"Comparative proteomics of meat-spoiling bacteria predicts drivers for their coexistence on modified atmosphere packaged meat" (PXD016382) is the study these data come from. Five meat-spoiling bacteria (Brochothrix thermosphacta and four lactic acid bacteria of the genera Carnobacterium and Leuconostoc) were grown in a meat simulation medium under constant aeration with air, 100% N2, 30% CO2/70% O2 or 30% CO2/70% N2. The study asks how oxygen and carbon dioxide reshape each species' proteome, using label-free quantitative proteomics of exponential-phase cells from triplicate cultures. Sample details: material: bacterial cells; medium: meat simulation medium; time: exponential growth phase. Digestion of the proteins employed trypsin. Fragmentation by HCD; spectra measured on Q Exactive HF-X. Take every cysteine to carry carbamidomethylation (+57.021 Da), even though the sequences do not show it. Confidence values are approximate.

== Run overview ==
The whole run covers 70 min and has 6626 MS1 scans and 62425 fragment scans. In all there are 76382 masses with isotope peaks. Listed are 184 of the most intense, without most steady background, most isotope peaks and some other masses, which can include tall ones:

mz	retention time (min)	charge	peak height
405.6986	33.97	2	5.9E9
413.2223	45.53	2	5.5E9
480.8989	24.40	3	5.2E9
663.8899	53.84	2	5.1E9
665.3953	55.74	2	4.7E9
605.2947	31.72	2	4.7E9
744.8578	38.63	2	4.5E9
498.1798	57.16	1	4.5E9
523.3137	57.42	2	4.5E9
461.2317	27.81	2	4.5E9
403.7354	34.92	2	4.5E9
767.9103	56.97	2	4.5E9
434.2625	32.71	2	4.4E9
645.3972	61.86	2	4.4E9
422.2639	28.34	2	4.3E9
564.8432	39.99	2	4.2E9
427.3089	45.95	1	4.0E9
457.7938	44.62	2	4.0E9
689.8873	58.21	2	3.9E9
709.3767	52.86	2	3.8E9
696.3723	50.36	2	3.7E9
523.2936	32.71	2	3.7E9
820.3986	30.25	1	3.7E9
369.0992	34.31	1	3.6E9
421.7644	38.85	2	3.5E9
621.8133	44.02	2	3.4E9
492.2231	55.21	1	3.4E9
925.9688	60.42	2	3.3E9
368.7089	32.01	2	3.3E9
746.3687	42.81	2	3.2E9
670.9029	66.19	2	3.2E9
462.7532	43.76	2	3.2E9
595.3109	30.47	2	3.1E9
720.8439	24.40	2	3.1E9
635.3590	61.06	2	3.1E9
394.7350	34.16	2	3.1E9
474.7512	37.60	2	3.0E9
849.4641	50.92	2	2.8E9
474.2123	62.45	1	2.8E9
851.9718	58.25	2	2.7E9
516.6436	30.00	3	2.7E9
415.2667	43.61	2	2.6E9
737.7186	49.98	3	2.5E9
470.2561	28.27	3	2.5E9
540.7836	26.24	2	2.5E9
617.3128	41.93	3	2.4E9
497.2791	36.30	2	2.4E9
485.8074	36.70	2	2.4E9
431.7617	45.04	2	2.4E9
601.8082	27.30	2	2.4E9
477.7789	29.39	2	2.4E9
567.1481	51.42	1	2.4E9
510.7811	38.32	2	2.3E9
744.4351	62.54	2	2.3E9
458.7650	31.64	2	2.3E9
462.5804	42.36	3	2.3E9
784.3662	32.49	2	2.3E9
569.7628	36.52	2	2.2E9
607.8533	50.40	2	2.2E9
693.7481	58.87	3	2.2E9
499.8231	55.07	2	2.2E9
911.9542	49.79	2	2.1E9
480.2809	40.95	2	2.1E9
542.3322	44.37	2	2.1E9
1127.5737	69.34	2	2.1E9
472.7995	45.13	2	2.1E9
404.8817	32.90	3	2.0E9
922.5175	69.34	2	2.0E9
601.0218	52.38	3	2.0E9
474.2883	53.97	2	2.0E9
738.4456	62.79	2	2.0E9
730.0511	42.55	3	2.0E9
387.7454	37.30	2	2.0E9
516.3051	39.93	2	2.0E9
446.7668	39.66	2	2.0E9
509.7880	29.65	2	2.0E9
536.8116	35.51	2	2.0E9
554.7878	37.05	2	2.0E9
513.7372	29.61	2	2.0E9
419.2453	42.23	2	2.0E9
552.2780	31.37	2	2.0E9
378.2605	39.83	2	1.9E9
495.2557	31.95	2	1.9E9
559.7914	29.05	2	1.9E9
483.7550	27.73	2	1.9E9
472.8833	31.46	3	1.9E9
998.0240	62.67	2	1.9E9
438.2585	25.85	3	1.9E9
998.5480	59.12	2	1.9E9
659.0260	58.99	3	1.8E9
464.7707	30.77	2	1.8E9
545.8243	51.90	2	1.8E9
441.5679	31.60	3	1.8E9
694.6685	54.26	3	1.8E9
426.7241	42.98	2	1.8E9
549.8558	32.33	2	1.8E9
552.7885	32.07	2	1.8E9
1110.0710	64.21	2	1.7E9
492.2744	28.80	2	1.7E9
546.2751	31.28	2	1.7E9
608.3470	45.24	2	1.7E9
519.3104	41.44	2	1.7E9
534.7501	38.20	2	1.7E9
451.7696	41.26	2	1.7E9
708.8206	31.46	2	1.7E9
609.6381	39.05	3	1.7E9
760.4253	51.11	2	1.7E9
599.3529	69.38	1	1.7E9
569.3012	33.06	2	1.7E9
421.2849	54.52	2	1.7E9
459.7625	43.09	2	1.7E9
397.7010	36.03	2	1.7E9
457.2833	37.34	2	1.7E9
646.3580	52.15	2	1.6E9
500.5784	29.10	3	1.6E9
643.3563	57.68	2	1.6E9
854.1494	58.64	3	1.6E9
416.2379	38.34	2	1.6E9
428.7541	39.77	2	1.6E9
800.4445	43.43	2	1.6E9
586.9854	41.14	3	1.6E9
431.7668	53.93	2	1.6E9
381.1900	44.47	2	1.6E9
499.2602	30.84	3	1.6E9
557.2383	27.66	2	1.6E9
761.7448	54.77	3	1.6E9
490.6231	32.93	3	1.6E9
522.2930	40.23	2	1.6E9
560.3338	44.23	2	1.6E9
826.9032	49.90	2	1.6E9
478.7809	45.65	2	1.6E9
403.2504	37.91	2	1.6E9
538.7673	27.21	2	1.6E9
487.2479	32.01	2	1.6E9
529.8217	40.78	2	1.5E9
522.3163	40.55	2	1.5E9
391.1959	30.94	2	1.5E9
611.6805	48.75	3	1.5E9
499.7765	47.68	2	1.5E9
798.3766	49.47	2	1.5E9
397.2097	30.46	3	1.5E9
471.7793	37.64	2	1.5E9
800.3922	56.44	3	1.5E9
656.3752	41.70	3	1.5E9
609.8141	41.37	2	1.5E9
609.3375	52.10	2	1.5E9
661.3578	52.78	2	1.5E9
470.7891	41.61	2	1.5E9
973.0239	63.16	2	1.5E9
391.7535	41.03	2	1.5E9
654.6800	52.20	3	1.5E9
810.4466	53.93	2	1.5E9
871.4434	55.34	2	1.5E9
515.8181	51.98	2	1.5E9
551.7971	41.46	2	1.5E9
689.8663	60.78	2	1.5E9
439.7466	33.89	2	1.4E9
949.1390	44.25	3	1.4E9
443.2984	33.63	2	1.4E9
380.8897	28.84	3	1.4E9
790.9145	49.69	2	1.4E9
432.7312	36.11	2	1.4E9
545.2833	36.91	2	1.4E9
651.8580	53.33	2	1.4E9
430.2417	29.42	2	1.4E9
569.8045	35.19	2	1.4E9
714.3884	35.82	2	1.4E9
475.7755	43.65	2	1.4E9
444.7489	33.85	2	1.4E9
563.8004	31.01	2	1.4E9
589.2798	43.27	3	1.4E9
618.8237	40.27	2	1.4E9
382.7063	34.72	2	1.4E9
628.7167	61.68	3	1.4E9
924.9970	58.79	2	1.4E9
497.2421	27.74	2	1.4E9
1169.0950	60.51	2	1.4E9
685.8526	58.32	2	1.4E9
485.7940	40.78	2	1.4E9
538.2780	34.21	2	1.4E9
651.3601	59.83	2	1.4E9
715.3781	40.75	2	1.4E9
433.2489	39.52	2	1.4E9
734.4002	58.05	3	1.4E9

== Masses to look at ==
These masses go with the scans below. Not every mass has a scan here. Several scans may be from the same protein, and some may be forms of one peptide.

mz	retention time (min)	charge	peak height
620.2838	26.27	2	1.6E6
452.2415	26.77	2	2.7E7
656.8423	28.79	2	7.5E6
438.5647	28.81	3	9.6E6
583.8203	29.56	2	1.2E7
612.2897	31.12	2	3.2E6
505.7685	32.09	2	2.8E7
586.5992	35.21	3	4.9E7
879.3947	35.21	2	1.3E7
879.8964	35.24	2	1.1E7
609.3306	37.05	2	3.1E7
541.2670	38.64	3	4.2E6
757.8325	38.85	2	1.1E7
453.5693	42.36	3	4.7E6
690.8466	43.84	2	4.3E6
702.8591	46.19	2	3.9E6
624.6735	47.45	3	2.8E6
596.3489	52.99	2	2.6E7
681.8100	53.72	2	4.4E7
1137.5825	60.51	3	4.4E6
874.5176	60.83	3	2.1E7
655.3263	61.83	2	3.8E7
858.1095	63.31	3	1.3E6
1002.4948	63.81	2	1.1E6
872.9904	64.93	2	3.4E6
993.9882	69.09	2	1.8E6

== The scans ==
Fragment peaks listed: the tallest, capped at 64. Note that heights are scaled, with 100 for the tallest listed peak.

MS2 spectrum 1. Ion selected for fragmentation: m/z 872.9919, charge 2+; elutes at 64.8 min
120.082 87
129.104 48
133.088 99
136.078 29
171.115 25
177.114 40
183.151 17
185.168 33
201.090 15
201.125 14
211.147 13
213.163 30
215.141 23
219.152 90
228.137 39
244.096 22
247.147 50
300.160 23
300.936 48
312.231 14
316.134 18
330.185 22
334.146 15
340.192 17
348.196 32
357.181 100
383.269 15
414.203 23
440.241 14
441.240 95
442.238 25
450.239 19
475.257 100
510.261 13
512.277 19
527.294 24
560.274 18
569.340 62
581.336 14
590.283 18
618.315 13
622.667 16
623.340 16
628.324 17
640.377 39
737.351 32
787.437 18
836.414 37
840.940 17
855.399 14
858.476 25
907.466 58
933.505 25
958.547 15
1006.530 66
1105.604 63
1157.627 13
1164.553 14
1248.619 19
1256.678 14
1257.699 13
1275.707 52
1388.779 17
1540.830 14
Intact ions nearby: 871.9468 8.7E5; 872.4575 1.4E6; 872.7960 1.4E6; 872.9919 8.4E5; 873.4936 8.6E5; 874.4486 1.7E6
Peptide: INEIGIVVAVFDPSGSK
Confidence: 0.99
Other candidates: none
From: Signal transduction histidine-protein kinase ArlS (RAK27_06565, A0AAW9JXS8)
Peak assignments: 120.08 [imm(F)], 129.10 [y1-H2O], 228.14 [b2], 300.16 [internal-EIG], 312.23 [internal-IVV], 357.18 [b3], 383.27 [internal-IGIV], 414.20 [internal-NEIG], 475.26 [y5], 510.26 [b5-NH3], 527.29 [b5], 590.28 [y6], 623.34 [b6-NH3], 640.38 [b6], 737.35 [y7], 836.41 [y8], 907.47 [y9], 1006.53 [y10], 1105.60 [y11], 1257.70 [y13-H2O], 1275.71 [y13], 1388.78 [y14]

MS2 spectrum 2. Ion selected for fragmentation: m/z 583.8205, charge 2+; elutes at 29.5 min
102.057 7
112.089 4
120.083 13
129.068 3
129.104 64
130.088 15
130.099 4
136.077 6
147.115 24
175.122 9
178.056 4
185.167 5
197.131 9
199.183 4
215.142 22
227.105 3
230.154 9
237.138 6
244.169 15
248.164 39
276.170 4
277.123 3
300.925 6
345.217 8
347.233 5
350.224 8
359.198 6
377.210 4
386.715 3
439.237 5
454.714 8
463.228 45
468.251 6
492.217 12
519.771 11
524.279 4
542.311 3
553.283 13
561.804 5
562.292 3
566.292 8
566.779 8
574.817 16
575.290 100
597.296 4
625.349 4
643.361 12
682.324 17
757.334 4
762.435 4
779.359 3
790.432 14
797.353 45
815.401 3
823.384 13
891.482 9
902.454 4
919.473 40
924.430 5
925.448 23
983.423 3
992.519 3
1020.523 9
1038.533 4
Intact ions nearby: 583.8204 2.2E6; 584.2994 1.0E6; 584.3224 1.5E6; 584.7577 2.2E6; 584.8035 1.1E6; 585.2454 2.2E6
Peptide: RIGNTTFETK
Confidence: 0.99
Other candidates: none
From: UDP-N-acetylmuramoyl-L-alanyl-D-glutamate--2,6-diaminopimelate ligase (murE, A0AAW9JXV3)
Peak assignments: 102.06 [imm(E)], 112.09 [imm(R-NH3)], 120.08 [imm(F)], 129.10 [y1-H2O], 130.09 [y1-NH3], 147.12 [y1], 230.15 [y2-H2O], 248.16 [y2], 277.12 [internal-FE], 359.20 [y3-H2O], 377.21 [y3], 386.72 [b7-H2O^2+], 524.28 [y4], 542.31 [b5], 574.82 [precursor-H2O^2+], 625.35 [b6-H2O], 643.36 [b6], 762.44 [a7], 790.43 [b7], 891.48 [a8], 902.45 [b8-NH3], 919.47 [b8], 992.52 [y9-H2O], 1020.52 [b9]

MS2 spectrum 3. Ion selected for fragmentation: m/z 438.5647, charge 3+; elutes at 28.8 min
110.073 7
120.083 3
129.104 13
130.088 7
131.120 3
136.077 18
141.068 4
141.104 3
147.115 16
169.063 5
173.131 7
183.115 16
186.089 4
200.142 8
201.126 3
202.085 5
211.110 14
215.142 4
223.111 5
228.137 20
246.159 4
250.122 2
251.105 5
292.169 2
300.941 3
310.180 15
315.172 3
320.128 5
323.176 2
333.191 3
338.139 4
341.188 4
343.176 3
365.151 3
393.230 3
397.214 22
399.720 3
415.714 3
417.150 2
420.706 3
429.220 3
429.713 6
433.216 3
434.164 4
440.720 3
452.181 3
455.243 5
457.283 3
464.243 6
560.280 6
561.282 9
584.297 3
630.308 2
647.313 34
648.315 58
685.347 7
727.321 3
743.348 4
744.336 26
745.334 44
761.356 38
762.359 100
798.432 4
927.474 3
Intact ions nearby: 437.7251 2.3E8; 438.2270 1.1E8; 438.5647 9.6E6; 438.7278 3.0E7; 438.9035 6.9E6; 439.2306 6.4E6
Peptide: ANSIEITNHGTR picked at isotope +1
Confidence: 0.75
Other candidates: none
From: UDP-N-acetylmuramoyl-L-alanyl-D-glutamate--2,6-diaminopimelate ligase (murE, A0AAW9JXV3), if the peptide is right
Peak assignments: 110.07 [imm(H)], 169.06 [b2-NH3], 186.09 [b2], 333.19 [y3], 343.18 [y6^2+], 399.72 [y7^2+], 464.24 [y8^2+], 584.30 [y5], 685.35 [y6], 798.43 [y7], 927.47 [y8]

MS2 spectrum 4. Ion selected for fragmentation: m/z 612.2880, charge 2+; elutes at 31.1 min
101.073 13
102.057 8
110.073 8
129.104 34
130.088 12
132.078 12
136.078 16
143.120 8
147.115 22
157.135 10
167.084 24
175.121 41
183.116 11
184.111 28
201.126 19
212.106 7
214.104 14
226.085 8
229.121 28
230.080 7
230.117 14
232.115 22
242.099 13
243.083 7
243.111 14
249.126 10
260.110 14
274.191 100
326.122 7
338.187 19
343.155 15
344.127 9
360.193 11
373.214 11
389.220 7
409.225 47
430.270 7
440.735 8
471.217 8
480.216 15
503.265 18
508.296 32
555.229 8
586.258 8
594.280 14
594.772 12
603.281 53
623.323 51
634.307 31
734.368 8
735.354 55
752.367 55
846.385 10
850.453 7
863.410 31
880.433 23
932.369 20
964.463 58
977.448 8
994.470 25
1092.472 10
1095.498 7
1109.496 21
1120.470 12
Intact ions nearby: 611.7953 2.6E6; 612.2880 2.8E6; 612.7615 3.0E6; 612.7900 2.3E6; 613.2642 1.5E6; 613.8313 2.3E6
Peptide: QMTQTMNDVR
Confidence: 0.99
Other candidates: none
From: Signal transduction histidine-protein kinase ArlS (RAK27_06565, A0AAW9JXS8)
Peak assignments: 101.07 [a1], 175.12 [y1], 212.11 [internal-TQ-H2O], 230.08 [internal-ND], 230.12 [internal-TQ], 232.12 [a2], 242.10 [b2-H2O], 243.08 [b2-NH3], 260.11 [b2], 274.19 [y2], 389.22 [y3], 503.27 [y4], 603.28 [precursor-H2O^2+], 634.31 [y5], 735.35 [y6], 846.39 [y7-NH3], 863.41 [y7], 932.37 [b8-H2O], 964.46 [y8], 1095.50 [y9]

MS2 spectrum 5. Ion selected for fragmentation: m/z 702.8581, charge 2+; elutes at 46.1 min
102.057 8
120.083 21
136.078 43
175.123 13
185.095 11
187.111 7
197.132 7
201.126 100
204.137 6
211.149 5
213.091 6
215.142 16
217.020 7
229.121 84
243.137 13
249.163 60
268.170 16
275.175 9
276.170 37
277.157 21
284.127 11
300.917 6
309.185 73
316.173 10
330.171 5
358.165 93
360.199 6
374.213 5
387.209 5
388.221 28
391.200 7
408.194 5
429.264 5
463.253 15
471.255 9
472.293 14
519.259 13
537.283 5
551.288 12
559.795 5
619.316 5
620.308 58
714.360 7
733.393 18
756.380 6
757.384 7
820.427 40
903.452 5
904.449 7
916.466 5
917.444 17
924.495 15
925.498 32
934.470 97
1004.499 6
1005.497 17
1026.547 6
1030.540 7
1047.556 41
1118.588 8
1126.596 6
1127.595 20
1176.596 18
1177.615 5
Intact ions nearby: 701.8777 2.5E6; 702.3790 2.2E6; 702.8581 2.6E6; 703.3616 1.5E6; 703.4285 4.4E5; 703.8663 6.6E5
Peptide: DLEINSITQDTR
Confidence: 0.90
Other candidates: none
From: UDP-N-acetylmuramoyl-L-alanyl-D-glutamate--2,6-diaminopimelate ligase (murE, A0AAW9JXV3)
Peak assignments: 102.06 [imm(E)], 175.12 [y1], 197.13 [internal-IT-H2O], 201.13 [a2], 215.14 [internal-IT], 229.12 [b2], 243.14 [internal-LE], 276.17 [y2], 330.17 [a3], 358.17 [b3], 391.20 [y3], 471.26 [b4], 519.26 [y4], 620.31 [y5], 733.39 [y6], 820.43 [y7], 916.47 [y8-H2O], 917.44 [y8-NH3], 934.47 [y8], 1047.56 [y9], 1176.60 [y10]

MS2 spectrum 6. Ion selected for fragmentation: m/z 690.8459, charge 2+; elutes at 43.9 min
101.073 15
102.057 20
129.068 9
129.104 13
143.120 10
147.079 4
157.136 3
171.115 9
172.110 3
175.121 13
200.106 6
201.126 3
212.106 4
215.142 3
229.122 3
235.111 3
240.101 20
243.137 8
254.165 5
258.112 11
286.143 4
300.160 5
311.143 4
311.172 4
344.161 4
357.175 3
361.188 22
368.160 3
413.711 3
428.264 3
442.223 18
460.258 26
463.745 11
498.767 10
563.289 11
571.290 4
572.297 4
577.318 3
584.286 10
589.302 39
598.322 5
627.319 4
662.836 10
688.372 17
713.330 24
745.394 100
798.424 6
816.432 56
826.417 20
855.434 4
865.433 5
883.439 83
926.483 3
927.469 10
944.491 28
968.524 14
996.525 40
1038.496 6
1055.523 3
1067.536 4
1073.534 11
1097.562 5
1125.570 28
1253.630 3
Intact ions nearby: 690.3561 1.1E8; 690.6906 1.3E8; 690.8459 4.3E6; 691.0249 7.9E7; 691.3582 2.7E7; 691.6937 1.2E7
Peptide: no reliable match

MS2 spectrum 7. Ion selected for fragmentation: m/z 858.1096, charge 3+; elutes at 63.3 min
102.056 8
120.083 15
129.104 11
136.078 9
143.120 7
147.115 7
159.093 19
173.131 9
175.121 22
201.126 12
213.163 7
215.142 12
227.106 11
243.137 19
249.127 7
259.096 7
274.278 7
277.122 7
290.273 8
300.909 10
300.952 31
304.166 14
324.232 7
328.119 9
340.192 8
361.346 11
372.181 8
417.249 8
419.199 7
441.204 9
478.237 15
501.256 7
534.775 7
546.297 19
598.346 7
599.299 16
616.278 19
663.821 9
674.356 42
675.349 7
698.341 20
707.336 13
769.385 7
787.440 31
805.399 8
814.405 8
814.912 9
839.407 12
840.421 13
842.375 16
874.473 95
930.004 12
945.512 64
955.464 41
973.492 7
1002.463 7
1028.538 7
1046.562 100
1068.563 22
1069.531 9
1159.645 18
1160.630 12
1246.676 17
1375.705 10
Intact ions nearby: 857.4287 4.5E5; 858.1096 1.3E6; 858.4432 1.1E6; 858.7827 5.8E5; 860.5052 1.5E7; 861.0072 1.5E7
Peptide: WGKEDPEILEESLTASLQEIER
Confidence: 0.99
Other candidates: none
From: Signal transduction histidine-protein kinase ArlS (RAK27_06565, A0AAW9JXS8)
Peak assignments: 102.06 [imm(E)], 159.09 [imm(W)], 173.13 [internal-SL-CO], 175.12 [y1], 201.13 [internal-SL], 215.14 [internal-LT], 227.11 [internal-PE], 243.14 [internal-EI], 259.10 [internal-EE], 304.17 [y2], 340.19 [internal-PEI], 372.18 [internal-LEE], 417.25 [y3], 478.24 [b8^2+], 501.26 [b4], 534.78 [b9^2+], 546.30 [y4], 599.30 [b10^2+], 616.28 [b5], 663.82 [b11^2+], 674.36 [y5], 698.34 [b12-H2O^2+], 707.34 [b12^2+], 787.44 [y6], 805.40 [b14-H2O^2+], 814.41 [b14^2+], 814.91 [b14^2+ iso1], 842.38 [b7], 874.47 [y7], 945.51 [y8], 955.46 [b8], 1028.54 [y9-H2O], 1046.56 [y9], 1069.53 [b19-H2O^2+], 1159.65 [y10], 1246.68 [y11], 1375.71 [y12]

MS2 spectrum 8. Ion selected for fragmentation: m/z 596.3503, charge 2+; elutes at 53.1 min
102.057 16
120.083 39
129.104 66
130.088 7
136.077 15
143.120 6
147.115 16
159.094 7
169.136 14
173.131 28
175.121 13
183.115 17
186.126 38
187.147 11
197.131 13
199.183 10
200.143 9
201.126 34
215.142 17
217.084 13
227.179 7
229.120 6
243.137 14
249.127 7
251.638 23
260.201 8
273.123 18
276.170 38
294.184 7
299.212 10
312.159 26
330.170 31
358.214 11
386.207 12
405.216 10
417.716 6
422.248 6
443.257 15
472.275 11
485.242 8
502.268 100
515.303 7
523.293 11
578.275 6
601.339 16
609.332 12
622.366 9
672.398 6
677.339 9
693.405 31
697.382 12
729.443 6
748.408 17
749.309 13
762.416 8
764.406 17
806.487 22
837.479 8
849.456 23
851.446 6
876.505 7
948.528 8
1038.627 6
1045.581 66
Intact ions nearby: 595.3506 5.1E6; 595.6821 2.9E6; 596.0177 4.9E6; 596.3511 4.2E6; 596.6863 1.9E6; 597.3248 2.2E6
Peptide: ASNLIASIQFK
Confidence: 0.99
Other candidates: none
From: UDP-N-acetylmuramoyl-L-alanyl-D-glutamate--2,6-diaminopimelate ligase (murE, A0AAW9JXV3)
Peak assignments: 120.08 [imm(F)], 129.10 [y1-H2O], 130.09 [y1-NH3], 147.12 [y1], 273.12 [b3], 294.18 [y2], 358.21 [a4], 386.21 [b4], 405.22 [y3-NH3], 422.25 [y3], 622.37 [y5], 693.41 [y6], 806.49 [y7], 1045.58 [b10]

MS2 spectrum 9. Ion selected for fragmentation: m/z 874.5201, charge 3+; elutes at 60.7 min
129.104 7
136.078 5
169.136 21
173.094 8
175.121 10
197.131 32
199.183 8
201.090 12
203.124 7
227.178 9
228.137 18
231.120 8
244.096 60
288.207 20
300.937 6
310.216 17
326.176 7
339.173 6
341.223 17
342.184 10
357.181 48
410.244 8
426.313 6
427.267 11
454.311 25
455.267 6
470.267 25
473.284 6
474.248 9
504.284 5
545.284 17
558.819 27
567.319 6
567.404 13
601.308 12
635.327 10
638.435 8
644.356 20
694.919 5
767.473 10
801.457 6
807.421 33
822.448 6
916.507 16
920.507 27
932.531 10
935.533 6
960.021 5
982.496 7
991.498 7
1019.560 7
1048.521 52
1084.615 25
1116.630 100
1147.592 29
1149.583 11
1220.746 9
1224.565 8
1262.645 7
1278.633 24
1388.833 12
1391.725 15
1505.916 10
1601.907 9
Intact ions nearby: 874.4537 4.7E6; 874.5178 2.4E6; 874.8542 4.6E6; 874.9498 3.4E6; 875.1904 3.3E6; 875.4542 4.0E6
Peptide: GAVLLIAEKPIDVSVPVIYVANANR
Confidence: 0.99
Other candidates: none
From: UDP-N-acetylmuramoyl-L-alanyl-D-glutamate--2,6-diaminopimelate ligase (murE, A0AAW9JXV3)
Peak assignments: 136.08 [imm(Y)], 175.12 [y1], 228.14 [b3], 310.22 [internal-PVI], 326.18 [internal-PID], 341.22 [b4], 426.31 [a5], 454.31 [b5], 473.28 [internal-PVIY], 474.25 [y4], 545.28 [y5], 558.82 [y10^2+], 638.44 [b7], 644.36 [y6], 694.92 [b14-H2O^2+], 767.47 [b8], 807.42 [y7], 920.51 [y8], 1084.62 [y20^2+], 1116.63 [y10], 1220.75 [b12], 1388.83 [b14-H2O], 1505.92 [b15]
Probably co-isolated: DQILMVGDQIMTDIR [z=2] - 244.10 [b2], 288.21 [y2], 357.18 [b3], 470.27 [b4], 504.28 [y4], 601.31 [b5], 635.33 [y5], 991.50 [y8], 1048.52 [y9], 1147.59 [y10], 1278.63 [y11], 1391.73 [y12]

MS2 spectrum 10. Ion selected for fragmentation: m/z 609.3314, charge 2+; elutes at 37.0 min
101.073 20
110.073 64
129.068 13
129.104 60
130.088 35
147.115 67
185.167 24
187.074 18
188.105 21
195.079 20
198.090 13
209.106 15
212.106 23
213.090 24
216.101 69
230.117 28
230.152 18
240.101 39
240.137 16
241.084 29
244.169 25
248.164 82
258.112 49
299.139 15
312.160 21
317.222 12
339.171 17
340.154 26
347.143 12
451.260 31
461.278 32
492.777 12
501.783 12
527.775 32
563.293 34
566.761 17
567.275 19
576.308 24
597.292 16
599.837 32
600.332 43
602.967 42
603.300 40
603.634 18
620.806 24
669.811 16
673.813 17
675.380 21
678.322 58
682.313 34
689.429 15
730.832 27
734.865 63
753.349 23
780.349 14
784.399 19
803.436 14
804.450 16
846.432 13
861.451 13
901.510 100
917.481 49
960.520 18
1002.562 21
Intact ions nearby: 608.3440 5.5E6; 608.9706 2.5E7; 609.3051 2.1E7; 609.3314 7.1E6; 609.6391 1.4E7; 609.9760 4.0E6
Peptide: NTTPDSLTLQK
Confidence: 0.99
Other candidates: none
From: UDP-N-acetylmuramoyl-L-alanyl-D-glutamate--2,6-diaminopimelate ligase (murE, A0AAW9JXV3)
Peak assignments: 101.07 [imm(Q)], 129.10 [y1-H2O], 130.09 [y1-NH3], 147.12 [y1], 188.11 [a2], 198.09 [b2-H2O], 216.10 [b2], 299.14 [b3-H2O], 451.26 [y8^2+], 492.78 [y9-H2O^2+], 501.78 [y9^2+], 689.43 [y6], 804.45 [y7], 901.51 [y8], 1002.56 [y9]
Probably co-isolated: QEVLDDAHNQVDNVTK [z=3] - 248.16 [y2], 258.11 [b2], 461.28 [y4], 576.31 [y5], 675.38 [y6], 803.44 [y7], 917.48 [y8]

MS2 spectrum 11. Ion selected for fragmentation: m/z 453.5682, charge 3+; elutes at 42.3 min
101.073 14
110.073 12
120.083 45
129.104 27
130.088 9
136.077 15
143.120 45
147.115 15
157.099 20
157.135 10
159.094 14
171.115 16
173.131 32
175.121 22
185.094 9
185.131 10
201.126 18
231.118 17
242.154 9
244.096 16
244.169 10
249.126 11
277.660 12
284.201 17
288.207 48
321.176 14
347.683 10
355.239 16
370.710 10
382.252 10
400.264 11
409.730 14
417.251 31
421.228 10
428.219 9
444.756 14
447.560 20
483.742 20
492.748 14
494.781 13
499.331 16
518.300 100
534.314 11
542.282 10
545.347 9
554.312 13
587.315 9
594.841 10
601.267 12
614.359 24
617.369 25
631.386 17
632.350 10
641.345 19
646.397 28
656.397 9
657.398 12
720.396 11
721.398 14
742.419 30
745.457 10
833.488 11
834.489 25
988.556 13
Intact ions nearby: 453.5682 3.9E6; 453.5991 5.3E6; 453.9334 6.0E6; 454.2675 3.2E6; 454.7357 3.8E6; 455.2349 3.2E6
Peptide: QFVEDVSHELR
Confidence: 0.99
Other candidates: none
From: Signal transduction histidine-protein kinase ArlS (RAK27_06565, A0AAW9JXS8)
Peak assignments: 101.07 [a1], 110.07 [imm(H)], 120.08 [imm(F)], 175.12 [y1], 277.66 [y4^2+], 288.21 [y2], 321.18 [y5^2+], 370.71 [y6^2+], 417.25 [y3], 447.56 [precursor-H2O^3+], 483.74 [y8-H2O^2+], 492.75 [y8^2+], 542.28 [y9^2+], 554.31 [y4], 601.27 [b5-H2O], 641.35 [y5]

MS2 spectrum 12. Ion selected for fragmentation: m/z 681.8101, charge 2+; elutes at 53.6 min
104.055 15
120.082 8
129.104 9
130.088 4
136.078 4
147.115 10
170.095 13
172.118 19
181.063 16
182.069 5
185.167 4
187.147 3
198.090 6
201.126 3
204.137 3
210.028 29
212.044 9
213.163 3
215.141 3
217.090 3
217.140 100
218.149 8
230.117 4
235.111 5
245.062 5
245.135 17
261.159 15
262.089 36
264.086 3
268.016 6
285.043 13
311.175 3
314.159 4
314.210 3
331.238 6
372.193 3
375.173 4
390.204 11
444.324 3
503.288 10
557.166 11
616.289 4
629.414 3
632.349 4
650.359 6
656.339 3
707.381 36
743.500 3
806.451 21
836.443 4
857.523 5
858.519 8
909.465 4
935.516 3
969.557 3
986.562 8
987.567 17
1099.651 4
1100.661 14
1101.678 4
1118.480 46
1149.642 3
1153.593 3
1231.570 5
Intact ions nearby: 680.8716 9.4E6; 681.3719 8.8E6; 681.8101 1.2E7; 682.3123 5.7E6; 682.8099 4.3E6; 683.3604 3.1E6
Peptide: no reliable match

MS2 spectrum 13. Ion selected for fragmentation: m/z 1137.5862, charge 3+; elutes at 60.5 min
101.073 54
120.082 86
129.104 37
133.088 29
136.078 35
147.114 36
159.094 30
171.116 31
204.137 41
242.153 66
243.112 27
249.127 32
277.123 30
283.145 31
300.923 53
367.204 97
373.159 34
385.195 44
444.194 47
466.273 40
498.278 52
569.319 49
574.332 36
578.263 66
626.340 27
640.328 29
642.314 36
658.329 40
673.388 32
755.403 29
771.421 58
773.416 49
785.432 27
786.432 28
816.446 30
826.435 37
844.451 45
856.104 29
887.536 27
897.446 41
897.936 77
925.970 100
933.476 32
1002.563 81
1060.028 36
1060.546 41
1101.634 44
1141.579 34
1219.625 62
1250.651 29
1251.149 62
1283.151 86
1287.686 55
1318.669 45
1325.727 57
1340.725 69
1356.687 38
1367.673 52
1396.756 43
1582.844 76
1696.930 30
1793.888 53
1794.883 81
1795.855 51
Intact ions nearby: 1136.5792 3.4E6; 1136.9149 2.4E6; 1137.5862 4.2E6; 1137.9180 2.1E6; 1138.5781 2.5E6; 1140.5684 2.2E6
Peptide: no confident match

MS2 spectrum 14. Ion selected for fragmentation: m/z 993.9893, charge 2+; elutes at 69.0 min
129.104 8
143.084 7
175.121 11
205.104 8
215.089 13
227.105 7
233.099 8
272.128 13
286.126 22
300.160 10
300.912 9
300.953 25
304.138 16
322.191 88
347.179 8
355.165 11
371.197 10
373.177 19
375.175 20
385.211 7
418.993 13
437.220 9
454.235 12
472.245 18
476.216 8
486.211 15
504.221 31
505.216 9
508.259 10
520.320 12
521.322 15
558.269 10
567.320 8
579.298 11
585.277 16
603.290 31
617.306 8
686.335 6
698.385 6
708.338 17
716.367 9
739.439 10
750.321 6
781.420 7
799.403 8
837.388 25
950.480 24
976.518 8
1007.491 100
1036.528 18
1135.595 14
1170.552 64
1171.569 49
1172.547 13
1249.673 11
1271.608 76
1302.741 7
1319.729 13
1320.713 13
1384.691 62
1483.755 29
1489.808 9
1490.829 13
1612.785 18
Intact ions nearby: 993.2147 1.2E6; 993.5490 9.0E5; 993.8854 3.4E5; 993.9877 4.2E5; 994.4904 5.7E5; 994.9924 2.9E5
Peptide: MTAAEVLTYGIEEAADFR
Confidence: 0.99
Other candidates: none
From: UDP-N-acetylmuramoyl-L-alanyl-D-glutamate--2,6-diaminopimelate ligase (murE, A0AAW9JXV3)
Peak assignments: 143.08 [internal-AA], 175.12 [y1], 205.10 [a2], 215.09 [b2-H2O], 233.10 [b2], 272.13 [internal-AAE], 286.13 [b3-H2O], 300.16 [internal-AEV], 304.14 [b3], 322.19 [y2], 347.18 [a4], 371.20 [internal-AAEV], 373.18 [internal-TAAE], 375.18 [b4], 437.22 [y3], 486.21 [b5-H2O], 504.22 [b5], 508.26 [y4], 579.30 [y5], 585.28 [b6-H2O], 603.29 [b6], 708.34 [y6], 716.37 [b7], 799.40 [b8-H2O], 837.39 [y7], 950.48 [y8], 1007.49 [y9], 1170.55 [y10], 1271.61 [y11], 1384.69 [y12], 1483.76 [y13], 1612.79 [y14]

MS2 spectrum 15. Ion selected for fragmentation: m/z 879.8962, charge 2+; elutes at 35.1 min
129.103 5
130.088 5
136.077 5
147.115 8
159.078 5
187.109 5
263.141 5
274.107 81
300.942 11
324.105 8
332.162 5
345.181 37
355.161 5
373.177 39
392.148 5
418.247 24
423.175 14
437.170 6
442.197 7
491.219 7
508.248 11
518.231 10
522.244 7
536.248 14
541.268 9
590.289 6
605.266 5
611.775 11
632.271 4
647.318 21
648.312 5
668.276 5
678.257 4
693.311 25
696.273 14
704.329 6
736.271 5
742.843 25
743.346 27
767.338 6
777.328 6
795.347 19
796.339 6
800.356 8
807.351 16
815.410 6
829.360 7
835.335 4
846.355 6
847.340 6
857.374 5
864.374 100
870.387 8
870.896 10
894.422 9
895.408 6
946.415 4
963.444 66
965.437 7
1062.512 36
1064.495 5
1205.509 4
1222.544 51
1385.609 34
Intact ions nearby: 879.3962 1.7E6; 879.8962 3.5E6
Peptide: TGDVYCVVGCGGDRDK picked at isotope +1
Confidence: 0.99
Other candidates: none
From: UDP-N-acetylmuramoyl-L-alanyl-D-glutamate--2,6-diaminopimelate ligase (murE, A0AAW9JXV3)
Peak assignments: 129.10 [y1-H2O], 130.09 [y1-NH3], 136.08 [imm(Y)], 147.12 [y1], 159.08 [b2], 263.14 [internal-VY], 274.11 [b3], 324.11 [internal-YC], 345.18 [a4], 355.16 [b4-H2O], 373.18 [b4], 418.25 [y3], 423.18 [internal-VYC], 518.23 [b5-H2O], 522.24 [internal-VYCV], 611.78 [y11^2+], 647.32 [y6], 668.28 [a6], 678.26 [b6-H2O], 693.31 [y12^2+], 696.27 [b6], 742.84 [y13^2+], 743.35 [y13^2+ iso1], 777.33 [b7-H2O], 795.35 [b7], 800.36 [y14^2+], 807.35 [y7], 846.36 [y8-H2O], 847.34 [y8-NH3], 864.37 [y8], 870.39 [precursor-H2O^2+], 870.90 [precursor-H2O^2+ iso1], 894.42 [b8], 946.42 [y9-NH3], 963.44 [y9], 1062.51 [y10], 1205.51 [y11-NH3], 1222.54 [y11], 1385.61 [y12]

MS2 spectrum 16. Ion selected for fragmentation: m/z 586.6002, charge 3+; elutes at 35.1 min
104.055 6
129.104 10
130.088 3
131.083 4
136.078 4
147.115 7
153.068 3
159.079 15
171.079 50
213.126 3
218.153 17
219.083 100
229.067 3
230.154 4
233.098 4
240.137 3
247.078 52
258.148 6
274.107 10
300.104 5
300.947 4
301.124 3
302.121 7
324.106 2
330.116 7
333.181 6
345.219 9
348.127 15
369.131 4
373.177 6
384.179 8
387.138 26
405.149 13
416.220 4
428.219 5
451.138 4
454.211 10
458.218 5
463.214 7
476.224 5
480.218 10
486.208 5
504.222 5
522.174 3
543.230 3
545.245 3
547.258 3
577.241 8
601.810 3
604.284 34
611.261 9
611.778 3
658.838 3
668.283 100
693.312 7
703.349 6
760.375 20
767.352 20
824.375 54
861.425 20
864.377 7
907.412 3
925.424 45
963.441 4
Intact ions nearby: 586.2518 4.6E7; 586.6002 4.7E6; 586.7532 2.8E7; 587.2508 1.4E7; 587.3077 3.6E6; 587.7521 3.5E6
Peptide: TGDVYCVVGCGGDRDK
Confidence: 0.90
Other candidates: none
From: UDP-N-acetylmuramoyl-L-alanyl-D-glutamate--2,6-diaminopimelate ligase (murE, A0AAW9JXV3)
Peak assignments: 129.10 [y1-H2O], 130.09 [y1-NH3], 131.08 [a2], 136.08 [imm(Y)], 147.12 [y1], 159.08 [b2], 274.11 [b3], 373.18 [b4], 611.78 [y11^2+], 693.31 [y12^2+], 864.38 [y8], 963.44 [y9]
Probably co-isolated: DMTGVGMM(+15.99)DAK [z=2] - 218.15 [y2], 247.08 [b2], 333.18 [y3], 348.13 [b3], 405.15 [b4], 480.22 [y4], 504.22 [b5], 611.26 [y5], 668.28 [y6], 767.35 [y7], 824.38 [y8], 925.42 [y9]

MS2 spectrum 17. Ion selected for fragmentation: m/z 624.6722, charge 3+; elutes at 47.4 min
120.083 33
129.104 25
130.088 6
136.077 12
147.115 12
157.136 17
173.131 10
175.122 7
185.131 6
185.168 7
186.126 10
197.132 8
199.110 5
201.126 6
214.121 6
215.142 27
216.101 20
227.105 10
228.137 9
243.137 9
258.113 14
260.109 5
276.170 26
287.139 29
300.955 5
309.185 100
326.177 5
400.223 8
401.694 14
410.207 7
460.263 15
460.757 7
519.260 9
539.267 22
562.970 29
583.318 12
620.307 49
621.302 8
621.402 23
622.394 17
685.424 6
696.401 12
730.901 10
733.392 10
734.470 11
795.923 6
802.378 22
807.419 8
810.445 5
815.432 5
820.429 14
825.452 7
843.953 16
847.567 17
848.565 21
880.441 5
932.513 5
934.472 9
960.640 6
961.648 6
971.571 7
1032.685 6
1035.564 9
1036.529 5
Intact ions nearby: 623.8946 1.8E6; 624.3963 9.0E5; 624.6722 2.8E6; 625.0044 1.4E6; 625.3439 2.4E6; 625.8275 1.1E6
Relative to scan 5, the neutral mass is about 467.29 Da heavier. Recurring here: that scan's y1, y2, y4, y5, y6, y7 and y8. Shifted by that mass: that scan's b2 to 696.40 (b6 here), b3 to 825.45 (b7 here).
Peptide: ELPKDLEINSITQDTR
Confidence: 0.99
Other candidates: none
From: UDP-N-acetylmuramoyl-L-alanyl-D-glutamate--2,6-diaminopimelate ligase (murE, A0AAW9JXV3)
Peak assignments: 175.12 [y1], 215.14 [a2], 243.14 [b2], 276.17 [y2], 519.26 [y4], 583.32 [b5], 620.31 [y5], 696.40 [b6], 733.39 [y6], 815.43 [y14^2+], 820.43 [y7], 825.45 [b7], 934.47 [y8]

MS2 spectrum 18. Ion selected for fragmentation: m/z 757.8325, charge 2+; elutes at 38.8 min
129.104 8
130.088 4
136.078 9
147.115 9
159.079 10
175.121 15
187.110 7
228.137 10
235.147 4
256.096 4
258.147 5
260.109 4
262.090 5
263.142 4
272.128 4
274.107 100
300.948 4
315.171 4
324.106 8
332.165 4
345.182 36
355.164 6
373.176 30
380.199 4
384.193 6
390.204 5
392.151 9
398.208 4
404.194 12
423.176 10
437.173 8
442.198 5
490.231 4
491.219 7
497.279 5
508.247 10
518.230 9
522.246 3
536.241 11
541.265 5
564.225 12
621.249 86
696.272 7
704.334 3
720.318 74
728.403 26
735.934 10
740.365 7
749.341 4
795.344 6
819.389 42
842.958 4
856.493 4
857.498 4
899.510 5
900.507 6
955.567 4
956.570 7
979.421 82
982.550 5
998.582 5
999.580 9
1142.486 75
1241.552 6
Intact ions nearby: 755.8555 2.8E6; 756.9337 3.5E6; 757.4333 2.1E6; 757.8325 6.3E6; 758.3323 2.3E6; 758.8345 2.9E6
Against scan 16, the neutral mass is about 243.13 Da lighter. Recurring here: scan 16's b2, b3 and b4. Shifted by that mass: that scan's y8 to 621.25 (y6 here), y9 to 720.32 (y7 here).
Peptide: TGDVYCVVGCGGDR
Confidence: 0.99
Other candidates: none
From: UDP-N-acetylmuramoyl-L-alanyl-D-glutamate--2,6-diaminopimelate ligase (murE, A0AAW9JXV3)
Peak assignments: 136.08 [imm(Y)], 159.08 [b2], 175.12 [y1], 235.15 [internal-VY-CO], 256.10 [b3-H2O], 260.11 [internal-CV], 263.14 [internal-VY], 272.13 [internal-GDV], 274.11 [b3], 324.11 [internal-YC], 345.18 [a4], 355.16 [b4-H2O], 373.18 [b4], 404.19 [y4], 423.18 [internal-VYC], 508.25 [a5], 518.23 [b5-H2O], 522.25 [internal-VYCV], 536.24 [b5], 564.23 [y5], 621.25 [y6], 696.27 [b6], 720.32 [y7], 795.34 [b7], 819.39 [y8], 979.42 [y9], 1142.49 [y10], 1241.55 [y11]

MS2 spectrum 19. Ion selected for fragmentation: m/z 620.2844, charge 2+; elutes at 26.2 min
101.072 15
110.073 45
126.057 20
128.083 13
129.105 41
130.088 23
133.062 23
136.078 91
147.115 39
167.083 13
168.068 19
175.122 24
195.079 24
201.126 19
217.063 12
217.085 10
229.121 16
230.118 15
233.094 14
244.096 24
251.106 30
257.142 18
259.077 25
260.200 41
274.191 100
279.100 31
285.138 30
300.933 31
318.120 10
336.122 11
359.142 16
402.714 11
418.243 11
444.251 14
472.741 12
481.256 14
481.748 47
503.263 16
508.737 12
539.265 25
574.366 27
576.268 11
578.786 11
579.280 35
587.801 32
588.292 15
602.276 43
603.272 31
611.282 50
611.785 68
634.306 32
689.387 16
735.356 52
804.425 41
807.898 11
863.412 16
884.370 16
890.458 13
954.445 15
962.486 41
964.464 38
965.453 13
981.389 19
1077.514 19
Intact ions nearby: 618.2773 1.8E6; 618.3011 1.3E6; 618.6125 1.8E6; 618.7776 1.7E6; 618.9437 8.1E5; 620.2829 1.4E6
Compared with scan 4, the neutral mass is about 15.99 Da heavier. The peaks in common include that scan's y1, y2, y4, y5, y6, y7 and y8.
Peptide: QM(+15.99)TQTMNDVR
Confidence: 0.99
Other candidates: none
From: Signal transduction histidine-protein kinase ArlS (RAK27_06565, A0AAW9JXS8)
Peak assignments: 101.07 [a1], 175.12 [y1], 259.08 [b2-NH3], 274.19 [y2], 359.14 [b3-H2O], 503.26 [y4], 611.28 [precursor-H2O^2+], 611.79 [precursor-H2O^2+ iso1], 634.31 [y5], 735.36 [y6], 863.41 [y7], 964.46 [y8]

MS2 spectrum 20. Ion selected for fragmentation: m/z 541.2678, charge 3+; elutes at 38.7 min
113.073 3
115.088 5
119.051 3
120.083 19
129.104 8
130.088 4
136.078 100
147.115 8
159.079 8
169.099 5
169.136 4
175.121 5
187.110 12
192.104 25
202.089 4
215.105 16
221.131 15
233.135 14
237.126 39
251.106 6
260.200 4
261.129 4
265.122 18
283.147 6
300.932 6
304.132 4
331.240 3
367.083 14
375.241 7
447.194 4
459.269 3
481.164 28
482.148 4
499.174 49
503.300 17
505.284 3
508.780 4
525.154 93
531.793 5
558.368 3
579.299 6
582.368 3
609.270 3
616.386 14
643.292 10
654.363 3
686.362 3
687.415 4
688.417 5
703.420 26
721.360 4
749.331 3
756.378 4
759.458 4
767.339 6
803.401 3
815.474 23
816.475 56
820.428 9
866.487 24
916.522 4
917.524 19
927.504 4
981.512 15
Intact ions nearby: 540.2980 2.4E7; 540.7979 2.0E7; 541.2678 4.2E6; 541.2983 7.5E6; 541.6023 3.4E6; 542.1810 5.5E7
Peptide: DHQEVTGVIGTM(+15.99)YR
Confidence: 0.90
Other candidates: none
From: UDP-N-acetylmuramoyl-L-alanyl-D-glutamate--2,6-diaminopimelate ligase (murE, A0AAW9JXV3)
Peak assignments: 136.08 [imm(Y)], 175.12 [y1], 609.27 [b5], 643.29 [y5], 749.33 [b7-H2O], 756.38 [y6], 767.34 [b7]
Probably co-isolated: VDYSIQTVR [z=2] - 215.11 [b2], 375.24 [y3], 503.30 [y4], 616.39 [y5], 703.42 [y6], 981.51 [y8]

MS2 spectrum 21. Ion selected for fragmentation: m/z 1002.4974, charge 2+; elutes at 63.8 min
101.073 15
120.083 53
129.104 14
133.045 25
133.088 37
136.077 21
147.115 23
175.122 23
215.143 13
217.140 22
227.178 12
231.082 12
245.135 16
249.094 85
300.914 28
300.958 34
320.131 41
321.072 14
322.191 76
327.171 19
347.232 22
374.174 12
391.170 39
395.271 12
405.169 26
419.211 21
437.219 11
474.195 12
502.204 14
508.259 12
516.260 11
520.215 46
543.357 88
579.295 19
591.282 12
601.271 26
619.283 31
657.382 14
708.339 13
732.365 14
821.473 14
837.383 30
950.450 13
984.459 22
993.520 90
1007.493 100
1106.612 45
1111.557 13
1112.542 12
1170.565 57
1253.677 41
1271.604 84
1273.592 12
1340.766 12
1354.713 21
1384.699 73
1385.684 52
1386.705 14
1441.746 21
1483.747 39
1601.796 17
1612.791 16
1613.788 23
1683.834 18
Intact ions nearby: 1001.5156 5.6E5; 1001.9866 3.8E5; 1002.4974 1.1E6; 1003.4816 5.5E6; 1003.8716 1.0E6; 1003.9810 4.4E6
Peptide: M(+15.99)TAAEVLTYGIEEAADFR picked at isotope +1
Confidence: 0.99
Other candidates: none
From: UDP-N-acetylmuramoyl-L-alanyl-D-glutamate--2,6-diaminopimelate ligase (murE, A0AAW9JXV3)
Peak assignments: 120.08 [imm(F)], 136.08 [imm(Y)], 175.12 [y1], 215.14 [internal-LT], 231.08 [b2-H2O], 249.09 [b2], 320.13 [b3], 322.19 [y2], 327.17 [b4-CH4SO], 391.17 [b4], 419.21 [y3-H2O], 437.22 [y3], 502.20 [b5-H2O], 508.26 [y4], 520.22 [b5], 579.30 [y5], 601.27 [b6-H2O], 619.28 [b6], 708.34 [y6], 732.37 [b7], 837.38 [y7], 1007.49 [y9], 1170.57 [y10], 1271.60 [y11], 1384.70 [y12], 1483.75 [y13], 1612.79 [y14], 1613.79 [y14 iso1], 1683.83 [y15]

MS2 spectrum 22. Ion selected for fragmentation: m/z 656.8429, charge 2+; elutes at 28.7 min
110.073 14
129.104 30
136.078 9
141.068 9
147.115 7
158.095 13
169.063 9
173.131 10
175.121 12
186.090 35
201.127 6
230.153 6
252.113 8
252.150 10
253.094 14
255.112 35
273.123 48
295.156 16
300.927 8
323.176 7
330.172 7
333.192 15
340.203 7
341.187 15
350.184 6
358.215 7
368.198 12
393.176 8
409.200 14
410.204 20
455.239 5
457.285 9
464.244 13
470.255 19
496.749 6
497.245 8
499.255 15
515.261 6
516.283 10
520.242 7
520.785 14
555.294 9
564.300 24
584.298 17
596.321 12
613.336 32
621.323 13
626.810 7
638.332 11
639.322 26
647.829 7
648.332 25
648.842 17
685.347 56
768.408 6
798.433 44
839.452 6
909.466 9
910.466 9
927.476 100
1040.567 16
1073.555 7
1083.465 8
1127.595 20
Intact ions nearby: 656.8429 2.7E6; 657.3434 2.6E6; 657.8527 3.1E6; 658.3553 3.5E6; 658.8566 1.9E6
Peptide: ANSIEITNHGTR
Confidence: 0.99
Other candidates: none
From: UDP-N-acetylmuramoyl-L-alanyl-D-glutamate--2,6-diaminopimelate ligase (murE, A0AAW9JXV3)
Peak assignments: 110.07 [imm(H)], 158.10 [a2], 169.06 [b2-NH3], 173.13 [internal-SI-CO], 175.12 [y1], 186.09 [b2], 201.13 [internal-SI], 252.11 [internal-NH], 255.11 [b3-H2O], 273.12 [b3], 330.17 [internal-SIE], 333.19 [y3], 368.20 [b4-H2O], 455.24 [y8-H2O^2+], 464.24 [y8^2+], 470.26 [y4], 497.25 [b5-H2O], 520.79 [y9^2+], 555.29 [y10-H2O^2+], 564.30 [y10^2+], 584.30 [y5], 621.32 [y11^2+], 648.33 [precursor-NH3^2+], 685.35 [y6], 798.43 [y7], 909.47 [y8-H2O], 910.47 [y8-H2O iso1], 927.48 [y8], 1040.57 [y9], 1127.60 [y10]

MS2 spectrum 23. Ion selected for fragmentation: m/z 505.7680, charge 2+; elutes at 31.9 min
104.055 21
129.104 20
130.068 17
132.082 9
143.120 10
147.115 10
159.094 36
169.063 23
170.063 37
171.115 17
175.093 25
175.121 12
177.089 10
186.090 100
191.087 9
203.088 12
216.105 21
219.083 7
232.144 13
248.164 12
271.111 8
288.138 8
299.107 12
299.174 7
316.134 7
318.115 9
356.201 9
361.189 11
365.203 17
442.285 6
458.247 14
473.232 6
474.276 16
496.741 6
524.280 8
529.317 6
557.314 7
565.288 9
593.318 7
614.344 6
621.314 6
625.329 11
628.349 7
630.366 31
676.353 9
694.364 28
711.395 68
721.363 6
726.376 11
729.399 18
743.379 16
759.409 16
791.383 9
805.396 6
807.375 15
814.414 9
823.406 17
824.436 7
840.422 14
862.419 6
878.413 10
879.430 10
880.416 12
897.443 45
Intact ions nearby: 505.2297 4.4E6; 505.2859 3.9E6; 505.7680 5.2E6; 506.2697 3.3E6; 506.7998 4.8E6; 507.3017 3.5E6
Compared with scan 2, this peptide measures about 156.11 Da lighter. Shared peaks include that scan's y1, y2 and y4.
Peptide: IGNTTFETK
Confidence: 0.99
Other candidates: none
From: UDP-N-acetylmuramoyl-L-alanyl-D-glutamate--2,6-diaminopimelate ligase (murE, A0AAW9JXV3)
Peak assignments: 129.10 [y1-H2O], 143.12 [a2], 147.12 [y1], 171.12 [b2], 248.16 [y2], 524.28 [y4], 625.33 [y5], 726.38 [y6], 840.42 [y7], 879.43 [y8-H2O], 880.42 [y8-NH3], 897.44 [y8]
Probably co-isolated: MADAM(+15.99)IEGR [z=2] - 175.12 [y1], 203.09 [b2], 232.14 [y2], 318.12 [b3], 361.19 [y3], 474.28 [y4], 621.31 [y5], 807.38 [y7], 878.41 [y8]

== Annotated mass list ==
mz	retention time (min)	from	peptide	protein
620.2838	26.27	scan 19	QM(+15.99)TQTMNDVR	Signal transduction histidine-protein kinase ArlS (A0AAW9JXS8)
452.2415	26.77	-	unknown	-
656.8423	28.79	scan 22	ANSIEITNHGTR	murE
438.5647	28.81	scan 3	ANSIEITNHGTR picked at isotope +1 (uncertain)	murE, if the peptide is right
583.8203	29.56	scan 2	RIGNTTFETK	murE
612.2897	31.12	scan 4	QMTQTMNDVR	Signal transduction histidine-protein kinase ArlS (A0AAW9JXS8)
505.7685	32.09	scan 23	IGNTTFETK	murE
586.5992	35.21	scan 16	TGDVYCVVGCGGDRDK	murE
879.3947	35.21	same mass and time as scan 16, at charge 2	TGDVYCVVGCGGDRDK	murE
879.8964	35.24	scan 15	TGDVYCVVGCGGDRDK picked at isotope +1	murE
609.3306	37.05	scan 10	NTTPDSLTLQK	murE
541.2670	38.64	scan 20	DHQEVTGVIGTM(+15.99)YR	murE
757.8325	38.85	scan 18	TGDVYCVVGCGGDR	murE
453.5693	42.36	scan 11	QFVEDVSHELR	Signal transduction histidine-protein kinase ArlS (A0AAW9JXS8)
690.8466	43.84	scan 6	unknown	-
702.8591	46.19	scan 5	DLEINSITQDTR	murE
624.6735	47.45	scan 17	ELPKDLEINSITQDTR	murE
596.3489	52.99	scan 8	ASNLIASIQFK	murE
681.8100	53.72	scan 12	unknown	-
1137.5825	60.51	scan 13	unknown	-
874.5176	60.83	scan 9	GAVLLIAEKPIDVSVPVIYVANANR	murE
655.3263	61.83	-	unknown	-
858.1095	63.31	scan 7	WGKEDPEILEESLTASLQEIER	Signal transduction histidine-protein kinase ArlS (A0AAW9JXS8)
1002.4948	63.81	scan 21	M(+15.99)TAAEVLTYGIEEAADFR picked at isotope +1	murE
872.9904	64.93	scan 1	INEIGIVVAVFDPSGSK	Signal transduction histidine-protein kinase ArlS (A0AAW9JXS8)
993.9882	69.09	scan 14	MTAAEVLTYGIEEAADFR	murE

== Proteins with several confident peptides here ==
- Scans 1, 4, 7, 11 and 19: 4 peptides of Signal transduction histidine-protein kinase ArlS (RAK27_06565, A0AAW9JXS8). These scans cover residues 118-134, 230-239, 280-290 and 306-327 of its 504 residues.
- Scans 2, 5, 8, 9, 10, 14, 15, 16, 17, 18, 20, 21, 22 and 23: 12 peptides of UDP-N-acetylmuramoyl-L-alanyl-D-glutamate--2,6-diaminopimelate ligase (murE, A0AAW9JXV3). These scans cover residues 3-13, 18-33, 62-86, 127-161, 253-282 and 372-387 of its 491 residues. Scan 3 may belong here too.